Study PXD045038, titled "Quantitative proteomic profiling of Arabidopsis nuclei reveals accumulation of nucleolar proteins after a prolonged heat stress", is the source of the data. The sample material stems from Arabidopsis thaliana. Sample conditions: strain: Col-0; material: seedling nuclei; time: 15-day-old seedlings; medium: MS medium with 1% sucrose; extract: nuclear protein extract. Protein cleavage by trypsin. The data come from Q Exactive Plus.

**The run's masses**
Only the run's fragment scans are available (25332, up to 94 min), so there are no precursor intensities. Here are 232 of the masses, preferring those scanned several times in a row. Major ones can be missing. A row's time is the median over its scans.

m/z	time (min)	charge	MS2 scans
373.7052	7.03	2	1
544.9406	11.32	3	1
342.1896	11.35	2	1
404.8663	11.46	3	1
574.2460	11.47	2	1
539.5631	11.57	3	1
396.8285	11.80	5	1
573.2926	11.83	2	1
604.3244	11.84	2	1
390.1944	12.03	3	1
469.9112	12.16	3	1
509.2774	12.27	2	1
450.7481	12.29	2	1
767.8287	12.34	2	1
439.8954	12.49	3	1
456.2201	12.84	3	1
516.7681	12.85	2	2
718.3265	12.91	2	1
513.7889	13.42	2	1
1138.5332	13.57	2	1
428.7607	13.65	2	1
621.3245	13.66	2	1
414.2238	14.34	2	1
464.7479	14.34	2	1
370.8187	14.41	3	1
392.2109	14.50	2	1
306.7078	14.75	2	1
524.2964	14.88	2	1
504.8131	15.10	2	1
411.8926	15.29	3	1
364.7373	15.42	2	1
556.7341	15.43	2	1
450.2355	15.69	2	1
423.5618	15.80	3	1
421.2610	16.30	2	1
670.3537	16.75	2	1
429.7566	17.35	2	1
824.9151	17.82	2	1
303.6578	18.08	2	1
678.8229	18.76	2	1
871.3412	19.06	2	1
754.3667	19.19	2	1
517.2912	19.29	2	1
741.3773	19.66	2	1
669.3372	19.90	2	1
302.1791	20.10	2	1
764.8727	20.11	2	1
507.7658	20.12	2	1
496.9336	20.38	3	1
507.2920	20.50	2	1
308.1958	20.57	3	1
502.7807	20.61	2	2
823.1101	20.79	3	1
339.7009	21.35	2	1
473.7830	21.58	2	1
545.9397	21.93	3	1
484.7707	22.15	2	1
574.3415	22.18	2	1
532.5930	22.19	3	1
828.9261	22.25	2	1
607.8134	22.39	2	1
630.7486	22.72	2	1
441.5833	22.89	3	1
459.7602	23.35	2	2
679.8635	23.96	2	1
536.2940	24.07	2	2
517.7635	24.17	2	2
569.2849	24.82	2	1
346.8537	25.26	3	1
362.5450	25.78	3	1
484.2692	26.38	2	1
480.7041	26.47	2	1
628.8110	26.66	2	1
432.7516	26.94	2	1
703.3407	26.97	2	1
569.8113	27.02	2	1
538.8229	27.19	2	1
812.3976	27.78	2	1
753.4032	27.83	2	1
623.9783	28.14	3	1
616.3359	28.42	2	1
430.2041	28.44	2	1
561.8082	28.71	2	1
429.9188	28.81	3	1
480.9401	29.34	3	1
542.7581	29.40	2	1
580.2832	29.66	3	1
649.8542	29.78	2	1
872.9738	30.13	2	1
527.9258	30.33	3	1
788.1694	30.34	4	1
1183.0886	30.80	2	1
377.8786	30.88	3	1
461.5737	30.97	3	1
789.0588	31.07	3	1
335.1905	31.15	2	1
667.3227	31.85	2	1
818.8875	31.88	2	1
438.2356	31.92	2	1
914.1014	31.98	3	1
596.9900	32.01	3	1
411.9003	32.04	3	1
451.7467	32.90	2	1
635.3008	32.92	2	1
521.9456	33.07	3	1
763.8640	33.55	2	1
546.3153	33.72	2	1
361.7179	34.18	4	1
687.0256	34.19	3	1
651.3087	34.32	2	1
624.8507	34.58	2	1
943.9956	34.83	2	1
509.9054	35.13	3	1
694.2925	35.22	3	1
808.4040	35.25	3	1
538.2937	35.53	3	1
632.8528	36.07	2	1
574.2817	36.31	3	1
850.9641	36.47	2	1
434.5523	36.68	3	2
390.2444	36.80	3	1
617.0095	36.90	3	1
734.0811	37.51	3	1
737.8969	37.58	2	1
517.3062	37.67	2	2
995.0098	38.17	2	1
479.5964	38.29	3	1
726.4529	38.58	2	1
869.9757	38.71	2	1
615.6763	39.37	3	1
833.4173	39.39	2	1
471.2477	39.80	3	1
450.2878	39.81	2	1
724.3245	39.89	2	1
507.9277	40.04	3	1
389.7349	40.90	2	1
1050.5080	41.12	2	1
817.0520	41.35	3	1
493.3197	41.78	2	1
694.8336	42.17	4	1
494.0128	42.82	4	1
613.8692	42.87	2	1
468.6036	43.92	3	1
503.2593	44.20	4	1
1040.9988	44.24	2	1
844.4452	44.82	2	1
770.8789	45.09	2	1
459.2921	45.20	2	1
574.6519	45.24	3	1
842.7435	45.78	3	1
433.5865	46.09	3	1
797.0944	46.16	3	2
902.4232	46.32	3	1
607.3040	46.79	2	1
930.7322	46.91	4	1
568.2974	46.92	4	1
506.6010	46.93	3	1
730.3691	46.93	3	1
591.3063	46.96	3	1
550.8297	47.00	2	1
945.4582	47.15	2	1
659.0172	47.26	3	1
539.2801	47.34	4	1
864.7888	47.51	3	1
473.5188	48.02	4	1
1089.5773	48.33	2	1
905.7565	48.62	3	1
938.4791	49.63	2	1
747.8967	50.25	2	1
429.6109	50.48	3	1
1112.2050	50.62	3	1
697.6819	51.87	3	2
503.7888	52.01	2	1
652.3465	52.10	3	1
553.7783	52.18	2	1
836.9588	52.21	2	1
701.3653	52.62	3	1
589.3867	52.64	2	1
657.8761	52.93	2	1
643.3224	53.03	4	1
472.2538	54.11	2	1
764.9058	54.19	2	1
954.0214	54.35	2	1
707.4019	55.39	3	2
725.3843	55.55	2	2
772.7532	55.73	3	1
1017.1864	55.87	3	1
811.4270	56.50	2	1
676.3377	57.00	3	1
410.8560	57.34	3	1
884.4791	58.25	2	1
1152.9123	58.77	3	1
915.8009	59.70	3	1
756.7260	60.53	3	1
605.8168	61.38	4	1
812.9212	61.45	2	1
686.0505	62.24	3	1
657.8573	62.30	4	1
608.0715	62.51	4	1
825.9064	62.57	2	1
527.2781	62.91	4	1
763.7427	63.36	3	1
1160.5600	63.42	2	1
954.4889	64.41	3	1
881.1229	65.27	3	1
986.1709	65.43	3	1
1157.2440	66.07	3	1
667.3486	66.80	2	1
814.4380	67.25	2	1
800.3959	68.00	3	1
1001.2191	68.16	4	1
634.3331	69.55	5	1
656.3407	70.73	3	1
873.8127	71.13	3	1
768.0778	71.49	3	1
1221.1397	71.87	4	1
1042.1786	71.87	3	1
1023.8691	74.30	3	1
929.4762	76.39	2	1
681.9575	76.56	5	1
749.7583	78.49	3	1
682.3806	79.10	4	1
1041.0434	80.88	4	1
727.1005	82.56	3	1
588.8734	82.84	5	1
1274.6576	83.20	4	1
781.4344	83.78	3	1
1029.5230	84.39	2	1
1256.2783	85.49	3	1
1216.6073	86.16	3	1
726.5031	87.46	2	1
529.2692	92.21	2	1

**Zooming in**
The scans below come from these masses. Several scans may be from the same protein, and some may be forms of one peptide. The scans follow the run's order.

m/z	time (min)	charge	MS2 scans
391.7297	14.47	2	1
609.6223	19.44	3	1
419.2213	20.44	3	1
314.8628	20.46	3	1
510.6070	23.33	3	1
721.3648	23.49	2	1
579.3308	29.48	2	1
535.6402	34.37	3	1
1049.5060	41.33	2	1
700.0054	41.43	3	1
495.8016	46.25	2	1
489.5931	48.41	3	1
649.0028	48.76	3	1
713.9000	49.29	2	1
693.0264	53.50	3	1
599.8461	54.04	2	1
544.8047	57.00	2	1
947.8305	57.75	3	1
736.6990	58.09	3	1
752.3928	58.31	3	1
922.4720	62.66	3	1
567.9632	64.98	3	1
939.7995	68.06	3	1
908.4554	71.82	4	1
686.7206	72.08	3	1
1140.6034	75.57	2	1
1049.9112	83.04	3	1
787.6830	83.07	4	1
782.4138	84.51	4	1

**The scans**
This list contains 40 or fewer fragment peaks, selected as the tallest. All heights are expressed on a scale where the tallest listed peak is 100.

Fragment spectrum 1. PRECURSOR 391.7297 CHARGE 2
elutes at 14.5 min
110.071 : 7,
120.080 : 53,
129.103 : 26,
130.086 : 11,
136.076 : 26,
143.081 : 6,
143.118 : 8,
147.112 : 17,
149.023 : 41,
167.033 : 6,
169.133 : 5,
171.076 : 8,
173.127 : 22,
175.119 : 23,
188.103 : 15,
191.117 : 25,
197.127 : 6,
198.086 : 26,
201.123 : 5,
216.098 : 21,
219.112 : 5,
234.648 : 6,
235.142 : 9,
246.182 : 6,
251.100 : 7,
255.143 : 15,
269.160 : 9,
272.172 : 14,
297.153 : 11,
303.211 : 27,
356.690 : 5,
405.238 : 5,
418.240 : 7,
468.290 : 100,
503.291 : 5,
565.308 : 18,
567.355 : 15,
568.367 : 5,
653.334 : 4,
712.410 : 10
What each peak is:
175.119,y1
188.103,a2
198.086,b2-H2O
216.098,b2
234.648,y4++
255.143,y2-NH3
272.172,y2
297.153,b3-H2O
468.290,y4
567.355,y5
Match: NTVPVPR
Confidence: 0.95
From: Spliceosome associated protein-like (F17L22.120, Q9SVT1)

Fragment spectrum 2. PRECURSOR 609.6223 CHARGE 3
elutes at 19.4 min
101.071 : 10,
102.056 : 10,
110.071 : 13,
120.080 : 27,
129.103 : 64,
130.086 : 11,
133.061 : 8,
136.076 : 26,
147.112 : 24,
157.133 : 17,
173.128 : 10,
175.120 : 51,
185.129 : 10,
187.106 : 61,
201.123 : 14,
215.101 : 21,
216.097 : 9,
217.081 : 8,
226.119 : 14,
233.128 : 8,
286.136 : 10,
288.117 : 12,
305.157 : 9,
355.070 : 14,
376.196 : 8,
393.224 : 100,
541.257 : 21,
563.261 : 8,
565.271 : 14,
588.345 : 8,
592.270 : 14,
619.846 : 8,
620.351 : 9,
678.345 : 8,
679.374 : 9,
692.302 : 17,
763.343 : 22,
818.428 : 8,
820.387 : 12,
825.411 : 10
What each peak is:
101.071,immonium Q
102.056,immonium E
120.080,immonium F
175.120,y1
563.261,y4
692.302,y5
763.343,b6
820.387,y6
Match: FRTDNEPFKEEMQR
Confidence: 0.90
From: Beta-galactosidase 8 (BGAL8, Q9SCV4)

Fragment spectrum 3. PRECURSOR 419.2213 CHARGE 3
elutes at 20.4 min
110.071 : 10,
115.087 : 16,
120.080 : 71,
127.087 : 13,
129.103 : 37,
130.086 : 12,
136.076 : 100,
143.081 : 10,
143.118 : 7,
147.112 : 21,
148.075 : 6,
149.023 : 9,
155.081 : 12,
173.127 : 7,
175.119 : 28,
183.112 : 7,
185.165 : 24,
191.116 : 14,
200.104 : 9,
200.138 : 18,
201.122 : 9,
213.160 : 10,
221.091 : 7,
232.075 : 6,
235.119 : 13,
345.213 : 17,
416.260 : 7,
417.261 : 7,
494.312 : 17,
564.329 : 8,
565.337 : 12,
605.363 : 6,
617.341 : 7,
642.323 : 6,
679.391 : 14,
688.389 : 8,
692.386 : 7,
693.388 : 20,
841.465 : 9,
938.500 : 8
What each peak is:
110.071,immonium H
129.103,y1-H2O
130.086,y1-NH3
136.076,immonium Y
147.112,y1
221.091,b2
494.312,y4
841.465,y7
938.500,y8
Match: YGPPPSYPHLK
Confidence: 0.99
From: Spliceosome associated protein-like (F17L22.120, Q9SVT1)

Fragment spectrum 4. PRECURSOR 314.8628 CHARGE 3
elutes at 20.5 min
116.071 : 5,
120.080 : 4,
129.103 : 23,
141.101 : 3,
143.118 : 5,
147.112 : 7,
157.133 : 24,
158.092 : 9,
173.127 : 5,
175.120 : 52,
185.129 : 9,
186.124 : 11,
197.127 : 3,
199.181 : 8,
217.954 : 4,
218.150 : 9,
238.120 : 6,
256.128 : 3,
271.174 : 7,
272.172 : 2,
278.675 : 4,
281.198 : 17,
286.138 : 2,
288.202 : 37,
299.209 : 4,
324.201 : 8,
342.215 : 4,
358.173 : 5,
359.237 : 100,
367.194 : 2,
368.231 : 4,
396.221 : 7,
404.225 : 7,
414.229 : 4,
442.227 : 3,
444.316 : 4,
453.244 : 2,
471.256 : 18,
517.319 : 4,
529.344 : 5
What each peak is: -
Match: no peptide assigned

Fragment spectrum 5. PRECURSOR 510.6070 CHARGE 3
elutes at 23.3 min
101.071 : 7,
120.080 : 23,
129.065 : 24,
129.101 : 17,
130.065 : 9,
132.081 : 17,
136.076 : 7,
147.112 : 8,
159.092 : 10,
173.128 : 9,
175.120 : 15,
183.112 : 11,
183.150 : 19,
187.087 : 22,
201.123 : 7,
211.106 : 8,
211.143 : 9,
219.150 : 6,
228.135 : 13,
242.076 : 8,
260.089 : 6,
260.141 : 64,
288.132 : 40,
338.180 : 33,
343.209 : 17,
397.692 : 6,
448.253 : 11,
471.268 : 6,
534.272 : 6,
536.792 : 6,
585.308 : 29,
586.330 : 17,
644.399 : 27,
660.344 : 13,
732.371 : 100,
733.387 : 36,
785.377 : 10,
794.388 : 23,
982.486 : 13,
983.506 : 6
What each peak is:
101.071,immonium Q
175.120,y1
242.076,b3-H2O
260.089,b3
536.792,y9++
586.330,y10++
Match: DGSVVQLTAVDNRR
Confidence: 0.90
From: ATP-dependent zinc metalloprotease FTSH 1, chloroplastic (FTSH1, Q39102)

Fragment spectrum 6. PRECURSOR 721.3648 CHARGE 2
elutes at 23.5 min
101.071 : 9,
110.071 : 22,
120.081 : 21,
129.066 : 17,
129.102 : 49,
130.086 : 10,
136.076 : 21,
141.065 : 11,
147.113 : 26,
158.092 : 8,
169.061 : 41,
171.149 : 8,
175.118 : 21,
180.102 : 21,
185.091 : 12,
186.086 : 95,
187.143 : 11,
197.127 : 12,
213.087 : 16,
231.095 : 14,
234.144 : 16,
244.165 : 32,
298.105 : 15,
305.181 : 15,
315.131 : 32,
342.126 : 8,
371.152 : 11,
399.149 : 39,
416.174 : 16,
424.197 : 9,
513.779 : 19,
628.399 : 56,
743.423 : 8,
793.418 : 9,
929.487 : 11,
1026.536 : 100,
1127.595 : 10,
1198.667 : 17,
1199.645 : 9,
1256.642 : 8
What each peak is:
101.071,immonium Q
129.102,y1-H2O
130.086,y1-NH3
147.113,y1
158.092,a2
169.061,b2-NH3
185.091,int DP-CO
186.086,b2
213.087,int DP
231.095,int ET
234.144,y2
298.105,b3-NH3
305.181,y3
315.131,b3
342.126,int EDP
399.149,b4-NH3
416.174,b4
513.779,y10++
628.399,y6
743.423,y7
929.487,y9
1026.536,y10
1127.595,y11
1256.642,y12
Match: GQETPGEDPLLASK
Confidence: 0.99
From: Beta-D-xylosidase 4 (BXL4, Q9FLG1)

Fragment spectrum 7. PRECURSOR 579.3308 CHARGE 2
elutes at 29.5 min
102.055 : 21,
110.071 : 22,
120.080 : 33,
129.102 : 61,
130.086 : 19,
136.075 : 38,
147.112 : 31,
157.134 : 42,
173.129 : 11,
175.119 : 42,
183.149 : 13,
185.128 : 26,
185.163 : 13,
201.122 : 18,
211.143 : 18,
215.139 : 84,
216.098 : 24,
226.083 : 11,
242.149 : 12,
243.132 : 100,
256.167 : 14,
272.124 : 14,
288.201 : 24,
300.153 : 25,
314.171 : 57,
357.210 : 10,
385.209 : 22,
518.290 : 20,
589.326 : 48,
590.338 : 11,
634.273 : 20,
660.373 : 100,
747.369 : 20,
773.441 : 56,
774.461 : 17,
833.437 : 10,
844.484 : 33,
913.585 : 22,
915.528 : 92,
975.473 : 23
What each peak is:
102.055,immonium E
157.134,int AL-CO
175.119,y1
185.128,int AL
215.139,a2
243.132,b2
272.124,int EAA
288.201,y2
314.171,b3
357.210,a4
385.209,b4
518.290,y4
589.326,y5
660.373,y6
773.441,y7
844.484,y8
915.528,y9
Match: LEAALAATEIR
Confidence: 0.99
From: hypothetical protein (AN1_LOCUS9423, A0A5S9X2M9)

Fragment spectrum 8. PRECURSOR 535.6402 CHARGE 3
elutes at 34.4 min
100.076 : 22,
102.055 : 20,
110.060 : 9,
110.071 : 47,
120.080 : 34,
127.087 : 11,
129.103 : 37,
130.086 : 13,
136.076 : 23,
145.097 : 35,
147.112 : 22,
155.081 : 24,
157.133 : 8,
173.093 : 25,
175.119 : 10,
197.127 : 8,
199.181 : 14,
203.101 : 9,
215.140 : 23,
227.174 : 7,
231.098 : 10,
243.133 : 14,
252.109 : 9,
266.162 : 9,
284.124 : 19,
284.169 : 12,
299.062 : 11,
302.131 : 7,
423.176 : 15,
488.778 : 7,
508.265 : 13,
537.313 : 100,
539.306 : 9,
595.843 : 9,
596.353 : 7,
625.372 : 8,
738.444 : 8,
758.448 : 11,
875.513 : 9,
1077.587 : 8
What each peak is:
102.055,immonium E
110.071,immonium H
129.103,y1-H2O
130.086,y1-NH3
145.097,a2
147.112,y1
155.081,b2-H2O
173.093,b2
284.124,b3-H2O
284.169,y2
302.131,b3
488.778,y8++
539.306,y9++
595.843,y10++
625.372,y5
738.444,y6
875.513,y7
1077.587,y9
Match: ATEIITTHIDILHK
Confidence: 0.99
From: ATP-dependent zinc metalloprotease FTSH 1, chloroplastic (FTSH1, Q39102)

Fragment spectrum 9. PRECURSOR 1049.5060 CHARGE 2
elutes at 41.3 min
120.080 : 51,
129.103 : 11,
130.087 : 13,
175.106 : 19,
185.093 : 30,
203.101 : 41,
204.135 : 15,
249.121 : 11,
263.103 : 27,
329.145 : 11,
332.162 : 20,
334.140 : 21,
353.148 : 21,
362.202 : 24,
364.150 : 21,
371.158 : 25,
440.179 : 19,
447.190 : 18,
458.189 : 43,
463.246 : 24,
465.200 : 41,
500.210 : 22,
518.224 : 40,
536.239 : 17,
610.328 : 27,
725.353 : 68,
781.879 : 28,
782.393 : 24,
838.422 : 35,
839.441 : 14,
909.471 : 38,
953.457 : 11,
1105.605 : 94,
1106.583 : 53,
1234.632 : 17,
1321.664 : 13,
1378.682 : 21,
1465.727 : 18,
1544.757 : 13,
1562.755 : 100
What each peak is:
120.080,immonium F
129.103,y1-H2O
130.087,y1-NH3
175.106,a2
185.093,b2-H2O
203.101,b2
204.135,y2
263.103,int FD
329.145,int PSGS
332.162,b3-H2O
334.140,int FDA
362.202,y4
364.150,int TFD
371.158,int DAPS
447.190,b4-H2O
458.189,int PSGSE
463.246,y5
465.200,b4
518.224,b5-H2O
536.239,b5
610.328,y6
725.353,y7
781.879,y16++
838.422,y8
909.471,y9
1105.605,y11
1234.632,y12
1321.664,y13
1378.682,y14
1465.727,y15
1544.757,y16-H2O
1562.755,y16
Match: TTFDAPSGSEPVAIDFTGTGK
Confidence: 0.99
From: Beta-galactosidase 8 (BGAL8, Q9SCV4)

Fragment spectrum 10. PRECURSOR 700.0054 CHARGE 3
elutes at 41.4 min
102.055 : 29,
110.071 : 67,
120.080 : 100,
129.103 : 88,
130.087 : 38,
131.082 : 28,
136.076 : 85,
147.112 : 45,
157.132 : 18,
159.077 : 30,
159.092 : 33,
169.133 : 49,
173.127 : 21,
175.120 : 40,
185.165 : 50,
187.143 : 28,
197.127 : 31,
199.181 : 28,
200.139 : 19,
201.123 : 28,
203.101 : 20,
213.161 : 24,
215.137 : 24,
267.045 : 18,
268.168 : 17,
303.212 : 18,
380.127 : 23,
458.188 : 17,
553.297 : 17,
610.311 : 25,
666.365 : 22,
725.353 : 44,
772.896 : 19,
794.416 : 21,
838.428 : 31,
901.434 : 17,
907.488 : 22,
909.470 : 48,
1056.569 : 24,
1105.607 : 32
The same neutral mass as scan 9, in a different charge state and at about the same time. Recurring here: scan 9's b2, y7, y8, y9 and y11.
What each peak is:
102.055,immonium E
120.080,immonium F
129.103,y1-H2O
130.087,y1-NH3
147.112,y1
203.101,b2
458.188,int PSGSE
553.297,y11++
610.311,y6
725.353,y7
772.896,y16-H2O++
838.428,y8
909.470,y9
1105.607,y11
Match: TTFDAPSGSEPVAIDFTGTGK
Confidence: 0.90
From: Beta-galactosidase 8 (BGAL8, Q9SCV4)

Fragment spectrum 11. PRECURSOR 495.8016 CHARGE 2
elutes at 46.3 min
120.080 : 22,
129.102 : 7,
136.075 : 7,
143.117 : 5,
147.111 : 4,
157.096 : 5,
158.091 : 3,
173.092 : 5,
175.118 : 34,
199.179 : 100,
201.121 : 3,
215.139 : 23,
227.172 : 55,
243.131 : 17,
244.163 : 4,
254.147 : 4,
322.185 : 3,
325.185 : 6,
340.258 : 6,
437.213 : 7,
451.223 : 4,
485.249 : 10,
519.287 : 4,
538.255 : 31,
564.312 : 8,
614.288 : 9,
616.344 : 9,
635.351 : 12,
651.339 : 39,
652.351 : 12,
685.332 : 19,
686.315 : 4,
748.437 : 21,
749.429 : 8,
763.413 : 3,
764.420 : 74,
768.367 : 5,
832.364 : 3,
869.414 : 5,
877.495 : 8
What each peak is:
120.080,immonium F
158.091,y1-NH3
175.118,y1
199.179,a2
215.139,int LT
227.172,b2
340.258,b3
437.213,y3
538.255,y4
651.339,y5
764.420,y6
877.495,y7
Match: LIILTFDR
Confidence: 0.99
From: Prolamin-like domain-containing protein (AN1_LOCUS24443, A0A654G7U9)

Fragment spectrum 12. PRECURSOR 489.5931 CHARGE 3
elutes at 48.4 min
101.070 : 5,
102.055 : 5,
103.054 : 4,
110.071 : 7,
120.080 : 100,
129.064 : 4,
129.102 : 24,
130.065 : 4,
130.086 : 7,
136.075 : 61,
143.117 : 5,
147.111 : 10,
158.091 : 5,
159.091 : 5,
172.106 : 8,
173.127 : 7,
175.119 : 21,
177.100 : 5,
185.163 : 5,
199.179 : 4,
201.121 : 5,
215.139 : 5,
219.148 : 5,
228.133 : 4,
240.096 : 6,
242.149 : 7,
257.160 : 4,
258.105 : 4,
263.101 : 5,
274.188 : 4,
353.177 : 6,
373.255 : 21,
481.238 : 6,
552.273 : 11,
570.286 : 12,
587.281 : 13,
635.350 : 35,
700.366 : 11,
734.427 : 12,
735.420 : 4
What each peak is:
101.070,immonium Q
102.055,a1
120.080,immonium F
136.075,immonium Y
158.091,y1-NH3
175.119,y1
240.096,b2-H2O
242.149,int QI
257.160,y2-NH3
258.105,b2
263.101,int FD
274.188,y2
353.177,b3-H2O
373.255,y3
481.238,b4-H2O
552.273,b5-H2O
570.286,b5
635.350,y5
Match: EQIQAYVFDVVR
Confidence: 0.99
From: Hypersensitive-induced response protein 4 (HIR4, Q9FHM7)

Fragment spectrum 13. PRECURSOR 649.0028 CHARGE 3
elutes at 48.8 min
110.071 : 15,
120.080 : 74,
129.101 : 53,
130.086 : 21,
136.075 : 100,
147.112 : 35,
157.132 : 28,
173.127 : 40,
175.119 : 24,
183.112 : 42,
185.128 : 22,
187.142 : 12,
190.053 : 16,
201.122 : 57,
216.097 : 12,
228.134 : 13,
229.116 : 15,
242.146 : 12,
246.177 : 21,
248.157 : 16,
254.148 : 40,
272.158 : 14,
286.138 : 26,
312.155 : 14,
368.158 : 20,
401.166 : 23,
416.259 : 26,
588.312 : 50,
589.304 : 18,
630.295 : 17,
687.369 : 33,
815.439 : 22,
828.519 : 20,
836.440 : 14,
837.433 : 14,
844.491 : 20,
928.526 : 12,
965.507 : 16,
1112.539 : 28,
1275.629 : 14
What each peak is:
120.080,immonium F
129.101,y1-H2O
130.086,y1-NH3
136.075,immonium Y
147.112,y1
157.132,int AL-CO
173.127,a2
183.112,b2-H2O
185.128,int AL
201.122,b2
229.116,int DL
246.177,y2
254.148,b3-H2O
272.158,b3
286.138,int LGD
815.439,b8-H2O
836.440,y7
837.433,y14++
965.507,y8
1112.539,y9
1275.629,y10
Match: LSALGDLYFEGKEFEVK
Confidence: 0.90
From: Spliceosome associated protein-like (F17L22.120, Q9SVT1)

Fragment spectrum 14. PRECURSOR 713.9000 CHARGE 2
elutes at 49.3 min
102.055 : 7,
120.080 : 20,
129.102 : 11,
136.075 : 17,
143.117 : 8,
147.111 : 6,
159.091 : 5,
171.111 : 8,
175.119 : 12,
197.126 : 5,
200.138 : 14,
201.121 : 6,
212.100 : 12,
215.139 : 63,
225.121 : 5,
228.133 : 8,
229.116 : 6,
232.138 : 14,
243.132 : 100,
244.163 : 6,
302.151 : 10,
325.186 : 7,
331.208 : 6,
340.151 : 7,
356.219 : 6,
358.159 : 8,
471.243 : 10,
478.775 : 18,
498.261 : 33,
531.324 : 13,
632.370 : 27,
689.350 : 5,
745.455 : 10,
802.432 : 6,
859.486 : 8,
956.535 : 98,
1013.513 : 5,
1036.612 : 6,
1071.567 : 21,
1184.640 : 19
What each peak is:
102.055,immonium E
175.119,y1
200.138,int NL-CO
201.121,int SL
212.100,int PN
215.139,a2
225.121,b2-H2O
228.133,int NL
229.116,int LD
232.138,y2
243.132,b2
325.186,int PNL
331.208,y3
356.219,b3
358.159,int ELD
471.243,b4
478.775,y9++
531.324,y5
632.370,y6
745.455,y7
859.486,y8
956.535,y9
1071.567,y10
1184.640,y11
Match: IELDPNLTSLVGR
Confidence: 0.99
From: Casein kinase II subunit alpha-4, chloroplastic (CKA4, O64816)

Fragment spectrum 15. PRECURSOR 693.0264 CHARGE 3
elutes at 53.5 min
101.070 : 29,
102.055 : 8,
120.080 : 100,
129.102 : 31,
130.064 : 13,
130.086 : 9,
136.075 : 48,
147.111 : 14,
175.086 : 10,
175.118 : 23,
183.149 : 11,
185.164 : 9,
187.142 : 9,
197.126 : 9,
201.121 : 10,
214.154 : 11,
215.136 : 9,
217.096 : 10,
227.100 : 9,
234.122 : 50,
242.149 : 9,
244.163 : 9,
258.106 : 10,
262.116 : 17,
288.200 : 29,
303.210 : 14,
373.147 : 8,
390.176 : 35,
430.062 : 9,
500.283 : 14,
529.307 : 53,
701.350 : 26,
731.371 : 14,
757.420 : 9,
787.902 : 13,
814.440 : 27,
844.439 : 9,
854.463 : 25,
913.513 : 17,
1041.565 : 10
What each peak is:
101.070,immonium Q
102.055,immonium E
120.080,immonium F
136.075,immonium Y
175.118,y1
214.154,int QI-CO
227.100,int PE
234.122,a2
242.149,int QI
258.106,int GEA
262.116,b2
303.210,y2
373.147,b3-NH3
390.176,b3
529.307,y4
701.350,y6
731.371,y13++
787.902,y14++
814.440,y7
844.439,y15++
913.513,y8
1041.565,y9
Match: NFQILGEAYQVLGDPEKR
Confidence: 0.99
From: hypothetical protein (At4g39150, A0A384LIF6)

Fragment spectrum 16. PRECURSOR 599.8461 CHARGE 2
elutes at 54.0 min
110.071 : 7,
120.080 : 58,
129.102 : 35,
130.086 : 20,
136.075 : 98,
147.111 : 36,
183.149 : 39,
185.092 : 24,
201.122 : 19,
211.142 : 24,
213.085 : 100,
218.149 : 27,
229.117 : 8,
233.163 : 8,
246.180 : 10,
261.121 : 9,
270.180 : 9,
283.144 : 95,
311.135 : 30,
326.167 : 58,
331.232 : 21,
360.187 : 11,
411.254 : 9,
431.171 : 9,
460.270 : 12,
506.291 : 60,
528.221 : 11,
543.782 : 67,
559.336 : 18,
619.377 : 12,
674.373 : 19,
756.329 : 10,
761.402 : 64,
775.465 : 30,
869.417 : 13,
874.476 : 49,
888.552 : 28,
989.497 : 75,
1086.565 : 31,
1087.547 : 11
What each peak is:
120.080,immonium F
129.102,y1-H2O
130.086,y1-NH3
136.075,immonium Y
147.111,y1
246.180,y2
270.180,int LGV
283.144,a2
311.135,b2
360.187,int PYV
506.291,y4
619.377,y5
775.465,y7
888.552,y8
Match: YFLGVLPYVK
Confidence: 0.99
From: Alkaline ceramidase (ACER, Q94IB9)

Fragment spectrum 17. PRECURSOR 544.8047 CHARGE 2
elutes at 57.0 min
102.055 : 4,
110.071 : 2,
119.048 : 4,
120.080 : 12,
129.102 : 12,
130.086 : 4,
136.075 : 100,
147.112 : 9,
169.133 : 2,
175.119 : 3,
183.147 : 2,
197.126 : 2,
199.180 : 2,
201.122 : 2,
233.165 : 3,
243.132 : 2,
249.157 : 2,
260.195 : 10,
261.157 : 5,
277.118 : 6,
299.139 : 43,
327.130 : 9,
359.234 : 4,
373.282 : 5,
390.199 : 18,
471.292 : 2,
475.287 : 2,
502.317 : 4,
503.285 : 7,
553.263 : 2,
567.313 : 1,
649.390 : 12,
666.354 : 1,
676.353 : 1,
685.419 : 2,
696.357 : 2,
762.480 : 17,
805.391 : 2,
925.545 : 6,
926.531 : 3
What each peak is:
102.055,immonium E
120.080,immonium F
129.102,y1-H2O
130.086,y1-NH3
136.075,immonium Y
147.112,y1
233.165,int IF-CO
243.132,int EL
260.195,y2
261.157,int IF
277.118,int FE
299.139,a2
327.130,b2
373.282,y3
390.199,int IFE
502.317,y4
503.285,int IFEL
553.263,int YIFE
649.390,y5
762.480,y6
925.545,y7
Match: YYIFELLK
Confidence: 0.99
From: Casein kinase II subunit alpha-4, chloroplastic (CKA4, O64816)

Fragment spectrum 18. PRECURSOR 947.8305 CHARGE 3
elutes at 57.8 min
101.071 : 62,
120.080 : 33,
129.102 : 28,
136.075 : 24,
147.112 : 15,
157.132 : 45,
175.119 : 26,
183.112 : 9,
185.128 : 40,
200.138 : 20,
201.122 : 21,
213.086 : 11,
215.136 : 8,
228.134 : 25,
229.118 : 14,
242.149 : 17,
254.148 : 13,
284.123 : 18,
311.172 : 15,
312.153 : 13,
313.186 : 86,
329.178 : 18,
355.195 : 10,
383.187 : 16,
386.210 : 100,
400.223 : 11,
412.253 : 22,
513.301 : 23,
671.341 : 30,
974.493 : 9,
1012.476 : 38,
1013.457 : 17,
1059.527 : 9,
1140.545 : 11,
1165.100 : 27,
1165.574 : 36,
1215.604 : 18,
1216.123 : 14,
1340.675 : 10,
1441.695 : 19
What each peak is:
101.071,immonium Q
120.080,immonium F
157.132,a2
175.119,y1
183.112,int VT-H2O
185.128,b2
200.138,int QV-CO
201.122,int VT
213.086,int PD
228.134,int QV
229.118,int LD
242.149,int LQ
284.123,int PDA
311.172,int QVT-H2O
313.186,b3
329.178,int QVT
355.195,int KPE
386.210,y3
412.253,b4
513.301,b5
671.341,y6
1012.476,y9
1140.545,y10
1165.100,y22++
1215.604,y23++
1340.675,y12
Match: ALQVTPDAVFSTAVTSLKPEDGLDPNR
Confidence: 0.90
From: 3-deoxy-manno-octulosonate cytidylyltransferase, mitochondrial (KDSB, Q9C920)

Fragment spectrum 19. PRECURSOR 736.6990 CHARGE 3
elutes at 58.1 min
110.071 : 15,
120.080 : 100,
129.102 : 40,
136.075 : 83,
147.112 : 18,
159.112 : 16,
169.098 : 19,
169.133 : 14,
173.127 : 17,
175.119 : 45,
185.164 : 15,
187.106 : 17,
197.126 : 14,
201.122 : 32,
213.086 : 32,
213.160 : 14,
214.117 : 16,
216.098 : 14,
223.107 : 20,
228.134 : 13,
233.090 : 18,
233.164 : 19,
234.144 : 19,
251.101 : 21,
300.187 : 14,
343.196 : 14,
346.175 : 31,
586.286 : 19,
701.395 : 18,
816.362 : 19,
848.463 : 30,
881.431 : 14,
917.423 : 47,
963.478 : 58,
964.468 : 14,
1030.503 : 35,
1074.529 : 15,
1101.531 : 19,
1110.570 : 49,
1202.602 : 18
What each peak is:
110.071,immonium H
120.080,immonium F
129.102,y1-H2O
136.075,immonium Y
147.112,y1
214.117,b2
234.144,y2
816.362,b7-NH3
881.431,y8
Match: VNPDFPYMLHLGIQSFDSK
Confidence: 0.60
From: 3-deoxy-manno-octulosonate cytidylyltransferase, mitochondrial (KDSB, Q9C920), if the peptide is right

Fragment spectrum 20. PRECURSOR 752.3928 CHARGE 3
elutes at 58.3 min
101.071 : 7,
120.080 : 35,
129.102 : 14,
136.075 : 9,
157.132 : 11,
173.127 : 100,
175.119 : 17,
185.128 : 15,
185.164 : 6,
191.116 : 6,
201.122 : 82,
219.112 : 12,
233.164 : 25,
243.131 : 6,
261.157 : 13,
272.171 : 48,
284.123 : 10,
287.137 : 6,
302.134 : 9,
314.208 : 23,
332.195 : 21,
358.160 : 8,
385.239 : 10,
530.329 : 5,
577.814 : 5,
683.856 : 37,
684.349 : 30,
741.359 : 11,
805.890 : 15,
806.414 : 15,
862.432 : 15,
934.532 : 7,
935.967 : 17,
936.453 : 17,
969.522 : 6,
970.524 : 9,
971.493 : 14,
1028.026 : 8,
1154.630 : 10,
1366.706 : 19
What each peak is:
120.080,immonium F
136.075,immonium Y
157.132,int IA-CO
173.127,a2
175.119,y1
185.128,int IA
191.116,int AF-CO
201.122,b2
219.112,int AF
287.137,y2-NH3
314.208,b3
332.195,int IAF
358.160,int IED
385.239,b4
530.329,y4
577.814,y9++
683.856,y11++
741.359,y12++
805.890,y13++
862.432,y14++
934.532,y7
935.967,y15++
971.493,y16++
1028.026,y17++
1154.630,y9
1366.706,y11
Match: TVIAFIEDPDGYKFELLER
Confidence: 0.99
From: Probable lactoylglutathione lyase, chloroplastic (At1g67280, Q8W593)

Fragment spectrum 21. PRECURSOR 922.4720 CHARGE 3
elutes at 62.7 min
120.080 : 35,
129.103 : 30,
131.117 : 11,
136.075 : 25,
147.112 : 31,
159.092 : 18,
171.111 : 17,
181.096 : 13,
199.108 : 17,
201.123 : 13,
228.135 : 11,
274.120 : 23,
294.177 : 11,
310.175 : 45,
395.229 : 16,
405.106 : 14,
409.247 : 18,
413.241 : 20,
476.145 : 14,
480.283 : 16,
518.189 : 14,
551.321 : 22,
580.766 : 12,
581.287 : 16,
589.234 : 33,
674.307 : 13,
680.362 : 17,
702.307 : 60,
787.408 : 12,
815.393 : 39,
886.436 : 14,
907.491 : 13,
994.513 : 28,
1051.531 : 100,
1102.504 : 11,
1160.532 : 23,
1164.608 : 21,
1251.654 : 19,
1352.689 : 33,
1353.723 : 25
What each peak is:
129.103,y1-H2O
136.075,immonium Y
147.112,y1
171.111,int LG
181.096,int PT-H2O
199.108,int PT
201.123,int SL
228.135,int NL
274.120,b2
310.175,y2
405.106,int C(cam)ED
409.247,y3
413.241,int DALI
476.145,int C(cam)EDA
480.283,y4
518.189,b4
551.321,y5
589.234,b5
680.362,y6
702.307,b6
815.393,b7
886.436,b8
907.491,y8
994.513,y9
1051.531,y10
1102.504,b10
1164.608,y11
1251.654,y12
1352.689,y13
Match: LC(cam)EDALIATDPTITSLGSNLEAAVYK
Confidence: 0.99
From: Beta-galactosidase 8 (BGAL8, Q9SCV4)

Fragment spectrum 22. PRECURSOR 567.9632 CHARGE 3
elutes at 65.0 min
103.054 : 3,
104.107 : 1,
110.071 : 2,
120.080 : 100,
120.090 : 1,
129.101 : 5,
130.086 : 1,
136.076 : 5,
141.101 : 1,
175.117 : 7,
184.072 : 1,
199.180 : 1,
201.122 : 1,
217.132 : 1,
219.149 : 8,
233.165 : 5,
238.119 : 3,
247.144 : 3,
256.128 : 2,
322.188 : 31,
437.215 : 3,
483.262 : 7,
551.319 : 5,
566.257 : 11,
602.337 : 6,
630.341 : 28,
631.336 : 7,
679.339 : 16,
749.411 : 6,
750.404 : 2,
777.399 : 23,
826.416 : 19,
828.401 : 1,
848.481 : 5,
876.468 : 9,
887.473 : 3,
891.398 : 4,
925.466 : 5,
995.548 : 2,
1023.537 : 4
What each peak is:
120.080,immonium F
175.117,y1
219.149,int FV-CO
238.119,int APS-H2O
247.144,int FV
256.128,int APS
322.188,y2
437.215,y3
483.262,b5
566.257,y4
602.337,a6
630.341,b6
679.339,y5
749.411,a7
777.399,b7
826.416,y6
848.481,a8
876.468,b8
925.466,y7
995.548,a9
1023.537,b9
Match: RAPSAFFVFLEDFR
Confidence: 0.99
From: High mobility group B protein 1 (HMGB1, O49595)

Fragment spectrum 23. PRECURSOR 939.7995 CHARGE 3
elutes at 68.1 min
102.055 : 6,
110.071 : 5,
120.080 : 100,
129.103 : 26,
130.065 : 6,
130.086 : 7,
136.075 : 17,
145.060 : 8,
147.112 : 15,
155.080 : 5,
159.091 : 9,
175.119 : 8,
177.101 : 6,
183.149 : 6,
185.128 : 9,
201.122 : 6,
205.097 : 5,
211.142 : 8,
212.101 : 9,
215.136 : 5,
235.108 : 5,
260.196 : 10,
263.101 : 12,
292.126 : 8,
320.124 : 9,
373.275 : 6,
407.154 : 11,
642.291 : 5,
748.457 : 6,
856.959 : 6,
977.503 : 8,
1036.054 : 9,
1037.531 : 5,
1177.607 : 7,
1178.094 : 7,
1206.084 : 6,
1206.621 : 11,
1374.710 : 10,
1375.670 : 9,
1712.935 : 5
What each peak is:
102.055,immonium E
120.080,immonium F
129.103,y1-H2O
130.086,y1-NH3
136.075,immonium Y
145.060,b2
147.112,y1
155.080,int GP
159.091,immonium W
177.101,int GF-CO
183.149,int PL-CO
205.097,int GF
211.142,int PL
235.108,int FD-CO
260.196,y2
263.101,int FD
292.126,b3
320.124,int GFD
373.275,y3
407.154,b4
642.291,int PWTQE
748.457,y6
856.959,y14++
1036.054,y17++
1177.607,y19++
1374.710,y11
1712.935,y14
Match: SGFDGPWTQEPLKFDNSYFVELLK
Confidence: 0.90
From: L-ascorbate peroxidase 3 (APX3, Q42564)

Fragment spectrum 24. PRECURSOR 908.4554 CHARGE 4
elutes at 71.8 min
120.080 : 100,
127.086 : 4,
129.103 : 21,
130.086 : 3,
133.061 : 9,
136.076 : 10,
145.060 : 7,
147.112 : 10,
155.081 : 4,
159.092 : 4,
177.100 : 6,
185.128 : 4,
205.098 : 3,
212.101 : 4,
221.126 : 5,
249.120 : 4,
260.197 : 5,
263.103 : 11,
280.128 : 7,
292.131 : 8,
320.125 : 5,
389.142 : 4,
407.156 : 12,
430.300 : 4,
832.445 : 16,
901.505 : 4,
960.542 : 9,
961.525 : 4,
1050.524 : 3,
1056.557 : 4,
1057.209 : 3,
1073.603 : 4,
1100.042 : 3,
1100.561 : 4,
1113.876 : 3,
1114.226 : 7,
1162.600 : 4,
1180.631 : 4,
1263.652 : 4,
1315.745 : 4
Compared with scan 23, this peptide measures about 813.42 Da heavier. The peaks in common include that scan's b2, b3, b4, y1 and y2.
What each peak is:
120.080,immonium F
127.086,int GP-CO
129.103,y1-H2O
130.086,y1-NH3
136.076,immonium Y
145.060,b2
147.112,y1
155.081,int GP
159.092,immonium W
177.100,int GF-CO
205.098,int GF
260.197,y2
263.103,int FD
292.131,b3
320.125,int GFD
389.142,b4-H2O
407.156,b4
430.300,y4
832.445,y8
960.542,y9
1056.557,y27+++
1073.603,y10
1113.876,y29+++
1315.745,y12
Match: SGFDGPWTQEPLKFDNSYFVELLKGESEGLLK
Confidence: 0.90
From: L-ascorbate peroxidase 3 (APX3, Q42564)

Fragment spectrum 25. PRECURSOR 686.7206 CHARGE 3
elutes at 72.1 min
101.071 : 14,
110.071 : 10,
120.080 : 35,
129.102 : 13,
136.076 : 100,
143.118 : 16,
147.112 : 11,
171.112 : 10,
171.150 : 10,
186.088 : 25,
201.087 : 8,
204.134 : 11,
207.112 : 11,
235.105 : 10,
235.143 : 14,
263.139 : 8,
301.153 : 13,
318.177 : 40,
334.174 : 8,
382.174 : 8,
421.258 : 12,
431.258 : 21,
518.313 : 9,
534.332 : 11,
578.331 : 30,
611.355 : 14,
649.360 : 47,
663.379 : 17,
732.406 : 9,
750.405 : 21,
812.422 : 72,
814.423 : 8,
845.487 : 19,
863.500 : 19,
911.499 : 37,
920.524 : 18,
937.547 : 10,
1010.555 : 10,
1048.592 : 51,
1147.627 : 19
What each peak is:
101.071,immonium Q
110.071,immonium H
120.080,immonium F
129.102,y1-H2O
136.076,immonium Y
143.118,a2
147.112,y1
171.112,b2
186.088,int GQ
204.134,y2
207.112,int YA-CO
235.105,int YA
235.143,int VY-CO
263.139,int VY
301.153,y3-NH3
318.177,y3
334.174,int VYA
382.174,int YAF
421.258,b4
431.258,y4
534.332,b5
578.331,y5
649.360,y6
663.379,b6
732.406,b7-H2O
750.405,b7
812.422,y7
845.487,b8-H2O
863.500,b8
911.499,y8
920.524,b9
1010.555,y9
1048.592,b10
1147.627,b11
Match: AVLHIESLGQVVYAFINGK
Confidence: 0.99
From: Beta-galactosidase 8 (BGAL8, Q9SCV4)

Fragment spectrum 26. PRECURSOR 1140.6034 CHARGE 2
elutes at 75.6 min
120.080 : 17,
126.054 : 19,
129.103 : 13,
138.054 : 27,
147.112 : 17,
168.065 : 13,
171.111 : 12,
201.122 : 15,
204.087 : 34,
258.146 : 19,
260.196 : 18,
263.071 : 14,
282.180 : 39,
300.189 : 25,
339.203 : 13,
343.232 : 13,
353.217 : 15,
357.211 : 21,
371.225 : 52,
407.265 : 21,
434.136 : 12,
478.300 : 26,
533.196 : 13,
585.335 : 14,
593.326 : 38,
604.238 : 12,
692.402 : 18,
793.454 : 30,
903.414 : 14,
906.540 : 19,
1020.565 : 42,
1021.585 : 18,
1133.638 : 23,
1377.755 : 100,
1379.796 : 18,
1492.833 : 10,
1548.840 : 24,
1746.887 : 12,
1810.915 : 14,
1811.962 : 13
What each peak is:
120.080,immonium F
129.103,y1-H2O
147.112,y1
171.111,int VA
201.122,b2
260.196,y2
263.071,int DM(ox)
282.180,b3-H2O
300.189,b3
343.232,a4
353.217,b4-H2O
357.211,int SVAV
371.225,b4
407.265,y3
478.300,y4
585.335,b6
593.326,y5
692.402,y6
793.454,y7
903.414,b9
906.540,y8
1020.565,y9
1133.638,y10
1377.755,y12
1548.840,y14
1746.887,y16-CH4SO
1810.915,y16
Match: LSVAVDM(ox)GNPFLNLTVDAFLK
Confidence: 0.99
From: Outer envelope pore protein 16-1, chloroplastic (OEP161, Q9ZV24)

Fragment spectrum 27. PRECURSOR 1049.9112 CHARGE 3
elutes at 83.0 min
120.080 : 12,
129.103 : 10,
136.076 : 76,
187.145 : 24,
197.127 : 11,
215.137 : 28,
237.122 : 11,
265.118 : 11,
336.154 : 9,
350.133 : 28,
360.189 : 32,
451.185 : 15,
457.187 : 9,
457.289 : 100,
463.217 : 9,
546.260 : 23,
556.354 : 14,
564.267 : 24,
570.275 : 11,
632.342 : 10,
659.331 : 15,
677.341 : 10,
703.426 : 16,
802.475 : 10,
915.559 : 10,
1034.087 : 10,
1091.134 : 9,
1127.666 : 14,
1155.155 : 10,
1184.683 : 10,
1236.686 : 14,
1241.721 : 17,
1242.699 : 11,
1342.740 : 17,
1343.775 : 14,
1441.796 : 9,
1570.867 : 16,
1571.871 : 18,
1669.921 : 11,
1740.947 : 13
What each peak is:
120.080,immonium F
129.103,y1-H2O
136.076,immonium Y
187.145,a2
197.127,b2-H2O
215.137,b2
237.122,int TY-CO
265.118,int TY
336.154,int TYA
350.133,int YAD
360.189,b3-H2O
451.185,int TYAD
457.289,y4
463.217,int YADL
546.260,b5-H2O
556.354,y5
564.267,b5
659.331,b6-H2O
677.341,b6
703.426,y6
1034.087,y21++
1127.666,y10
1184.683,y11
1241.721,y12
1342.740,y13
1441.796,y14
1570.867,y15
1571.871,y15 M+1
1669.921,y16
1740.947,y17
Match: ITYADLYQLAGVVAVEVTGGPDIVFVPGRK
Confidence: 0.99
From: L-ascorbate peroxidase 3 (APX3, Q42564)

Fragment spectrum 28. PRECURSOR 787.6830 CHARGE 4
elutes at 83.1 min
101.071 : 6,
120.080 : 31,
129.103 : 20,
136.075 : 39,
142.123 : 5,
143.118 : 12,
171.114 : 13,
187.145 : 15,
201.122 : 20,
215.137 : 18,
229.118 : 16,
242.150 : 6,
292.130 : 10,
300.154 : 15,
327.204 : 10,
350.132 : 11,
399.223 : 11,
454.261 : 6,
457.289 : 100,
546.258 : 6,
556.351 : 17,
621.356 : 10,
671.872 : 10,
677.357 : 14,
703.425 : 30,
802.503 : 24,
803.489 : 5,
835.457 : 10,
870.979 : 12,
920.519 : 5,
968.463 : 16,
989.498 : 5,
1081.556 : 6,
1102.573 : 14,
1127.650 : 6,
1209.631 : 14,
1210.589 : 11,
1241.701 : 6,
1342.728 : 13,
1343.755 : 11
The same neutral mass as scan 27, at another charge and at about the same time. Shared peaks include that scan's b2, b6, y4, y5, y6, y10, y12 and y13.
What each peak is:
101.071,immonium Q
120.080,immonium F
129.103,y1-H2O
136.075,immonium Y
143.118,int VA-CO
171.114,int VA
187.145,a2
201.122,int VT
215.137,b2
229.118,int DL
242.150,int QL
292.130,int YQ
300.154,int ADL
327.204,int AGVV
350.132,int YAD
399.223,int VAVE
457.289,y4
546.258,b5-H2O
556.351,y5
621.356,y12++
671.872,y13++
677.357,b6
703.425,y6
802.503,y7
835.457,y16++
870.979,y17++
920.519,y18++
968.463,b8
1081.556,b9
1127.650,y10
1209.631,b11
1241.701,y12
1342.728,y13
Match: ITYADLYQLAGVVAVEVTGGPDIVFVPGRK
Confidence: 0.99
From: L-ascorbate peroxidase 3 (APX3, Q42564)

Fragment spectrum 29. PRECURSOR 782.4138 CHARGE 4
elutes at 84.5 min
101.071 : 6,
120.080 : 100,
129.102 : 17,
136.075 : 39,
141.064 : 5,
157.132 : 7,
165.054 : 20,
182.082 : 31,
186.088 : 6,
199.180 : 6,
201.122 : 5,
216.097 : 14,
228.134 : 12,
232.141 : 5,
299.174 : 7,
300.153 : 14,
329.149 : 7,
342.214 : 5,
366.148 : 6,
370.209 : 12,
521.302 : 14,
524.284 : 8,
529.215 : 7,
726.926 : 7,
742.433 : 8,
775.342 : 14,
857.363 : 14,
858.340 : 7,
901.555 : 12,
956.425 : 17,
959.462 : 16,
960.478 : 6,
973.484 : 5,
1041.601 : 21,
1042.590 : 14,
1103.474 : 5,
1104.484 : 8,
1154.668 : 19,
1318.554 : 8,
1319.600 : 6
What each peak is:
101.071,immonium Q
120.080,immonium F
136.075,immonium Y
182.082,y1
186.088,int GGA
216.097,int SQ
228.134,int LGG
299.174,int LGGA
300.153,int IDA
329.149,y2
521.302,b10++
529.215,int NNHY
726.926,b15++
742.433,b7
857.363,y6
956.425,y7
1041.601,b10
1103.474,y8
1104.484,y8 M+1
1154.668,b11
Match: KGKDTIVIDAILGGALATASQFVNNHYFY
Confidence: 0.90
From: Outer envelope pore protein 16-1, chloroplastic (OEP161, Q9ZV24)

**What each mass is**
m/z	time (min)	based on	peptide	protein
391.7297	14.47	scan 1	NTVPVPR	F17L22.120
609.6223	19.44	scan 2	FRTDNEPFKEEMQR	BGAL8
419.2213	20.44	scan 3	YGPPPSYPHLK	F17L22.120
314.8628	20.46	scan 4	unknown	-
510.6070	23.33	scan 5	DGSVVQLTAVDNRR	FTSH1
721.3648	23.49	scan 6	GQETPGEDPLLASK	BXL4
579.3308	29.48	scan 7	LEAALAATEIR	hypothetical protein (A0A5S9X2M9)
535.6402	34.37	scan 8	ATEIITTHIDILHK	FTSH1
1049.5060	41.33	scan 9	TTFDAPSGSEPVAIDFTGTGK	BGAL8
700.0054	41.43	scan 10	TTFDAPSGSEPVAIDFTGTGK	BGAL8
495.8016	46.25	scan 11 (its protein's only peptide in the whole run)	LIILTFDR	Prolamin-like domain-containing protein (A0A654G7U9) (rests on one peptide)
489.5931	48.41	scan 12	EQIQAYVFDVVR	HIR4
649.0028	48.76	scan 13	LSALGDLYFEGKEFEVK	F17L22.120
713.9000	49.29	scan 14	IELDPNLTSLVGR	CKA4
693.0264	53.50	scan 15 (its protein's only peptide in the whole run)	NFQILGEAYQVLGDPEKR	hypothetical protein (A0A384LIF6) (rests on one peptide)
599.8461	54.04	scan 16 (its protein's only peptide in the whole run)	YFLGVLPYVK	ACER (rests on one peptide)
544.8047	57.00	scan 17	YYIFELLK	CKA4
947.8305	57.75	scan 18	ALQVTPDAVFSTAVTSLKPEDGLDPNR	KDSB
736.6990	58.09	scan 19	VNPDFPYMLHLGIQSFDSK (uncertain)	KDSB, if the peptide is right
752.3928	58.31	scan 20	TVIAFIEDPDGYKFELLER	At1g67280
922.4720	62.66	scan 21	LC(cam)EDALIATDPTITSLGSNLEAAVYK	BGAL8
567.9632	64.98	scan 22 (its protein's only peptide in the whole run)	RAPSAFFVFLEDFR	HMGB1 (rests on one peptide)
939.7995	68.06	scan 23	SGFDGPWTQEPLKFDNSYFVELLK	APX3
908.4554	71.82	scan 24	SGFDGPWTQEPLKFDNSYFVELLKGESEGLLK	APX3
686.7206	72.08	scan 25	AVLHIESLGQVVYAFINGK	BGAL8
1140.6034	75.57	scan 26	LSVAVDM(ox)GNPFLNLTVDAFLK	OEP161
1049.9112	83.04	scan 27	ITYADLYQLAGVVAVEVTGGPDIVFVPGRK	APX3
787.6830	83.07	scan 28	ITYADLYQLAGVVAVEVTGGPDIVFVPGRK	APX3
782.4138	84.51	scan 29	KGKDTIVIDAILGGALATASQFVNNHYFY	OEP161

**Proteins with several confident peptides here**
- Scans 1, 3 and 13: 3 peptides of Spliceosome associated protein-like (F17L22.120, Q9SVT1). These scans cover residues 195-201, 363-379 and 413-423 of its 700 residues.
- Scans 2, 9, 10, 21 and 25: 4 peptides of Beta-galactosidase 8 (BGAL8, Q9SCV4). These scans cover residues 145-158, 346-371, 505-523 and 632-652 of its 852 residues.
- Scans 5 and 8: 2 peptides of ATP-dependent zinc metalloprotease FTSH 1, chloroplastic (FTSH1, Q39102). These scans cover residues 156-169 and 673-686 of its 716 residues.
- Scans 14 and 17: 2 peptides of Casein kinase II subunit alpha-4, chloroplastic (CKA4, O64816). These scans cover residues 228-235 and 356-368 of its 432 residues.
- Scans 23, 24, 27 and 28: 3 peptides of L-ascorbate peroxidase 3 (APX3, Q42564). These scans cover residues 89-118 and 170-201 of its 287 residues.
- Scans 26 and 29: 2 peptides of Outer envelope pore protein 16-1, chloroplastic (OEP161, Q9ZV24). These scans cover residues 15-35 and 120-148 of its 148 residues.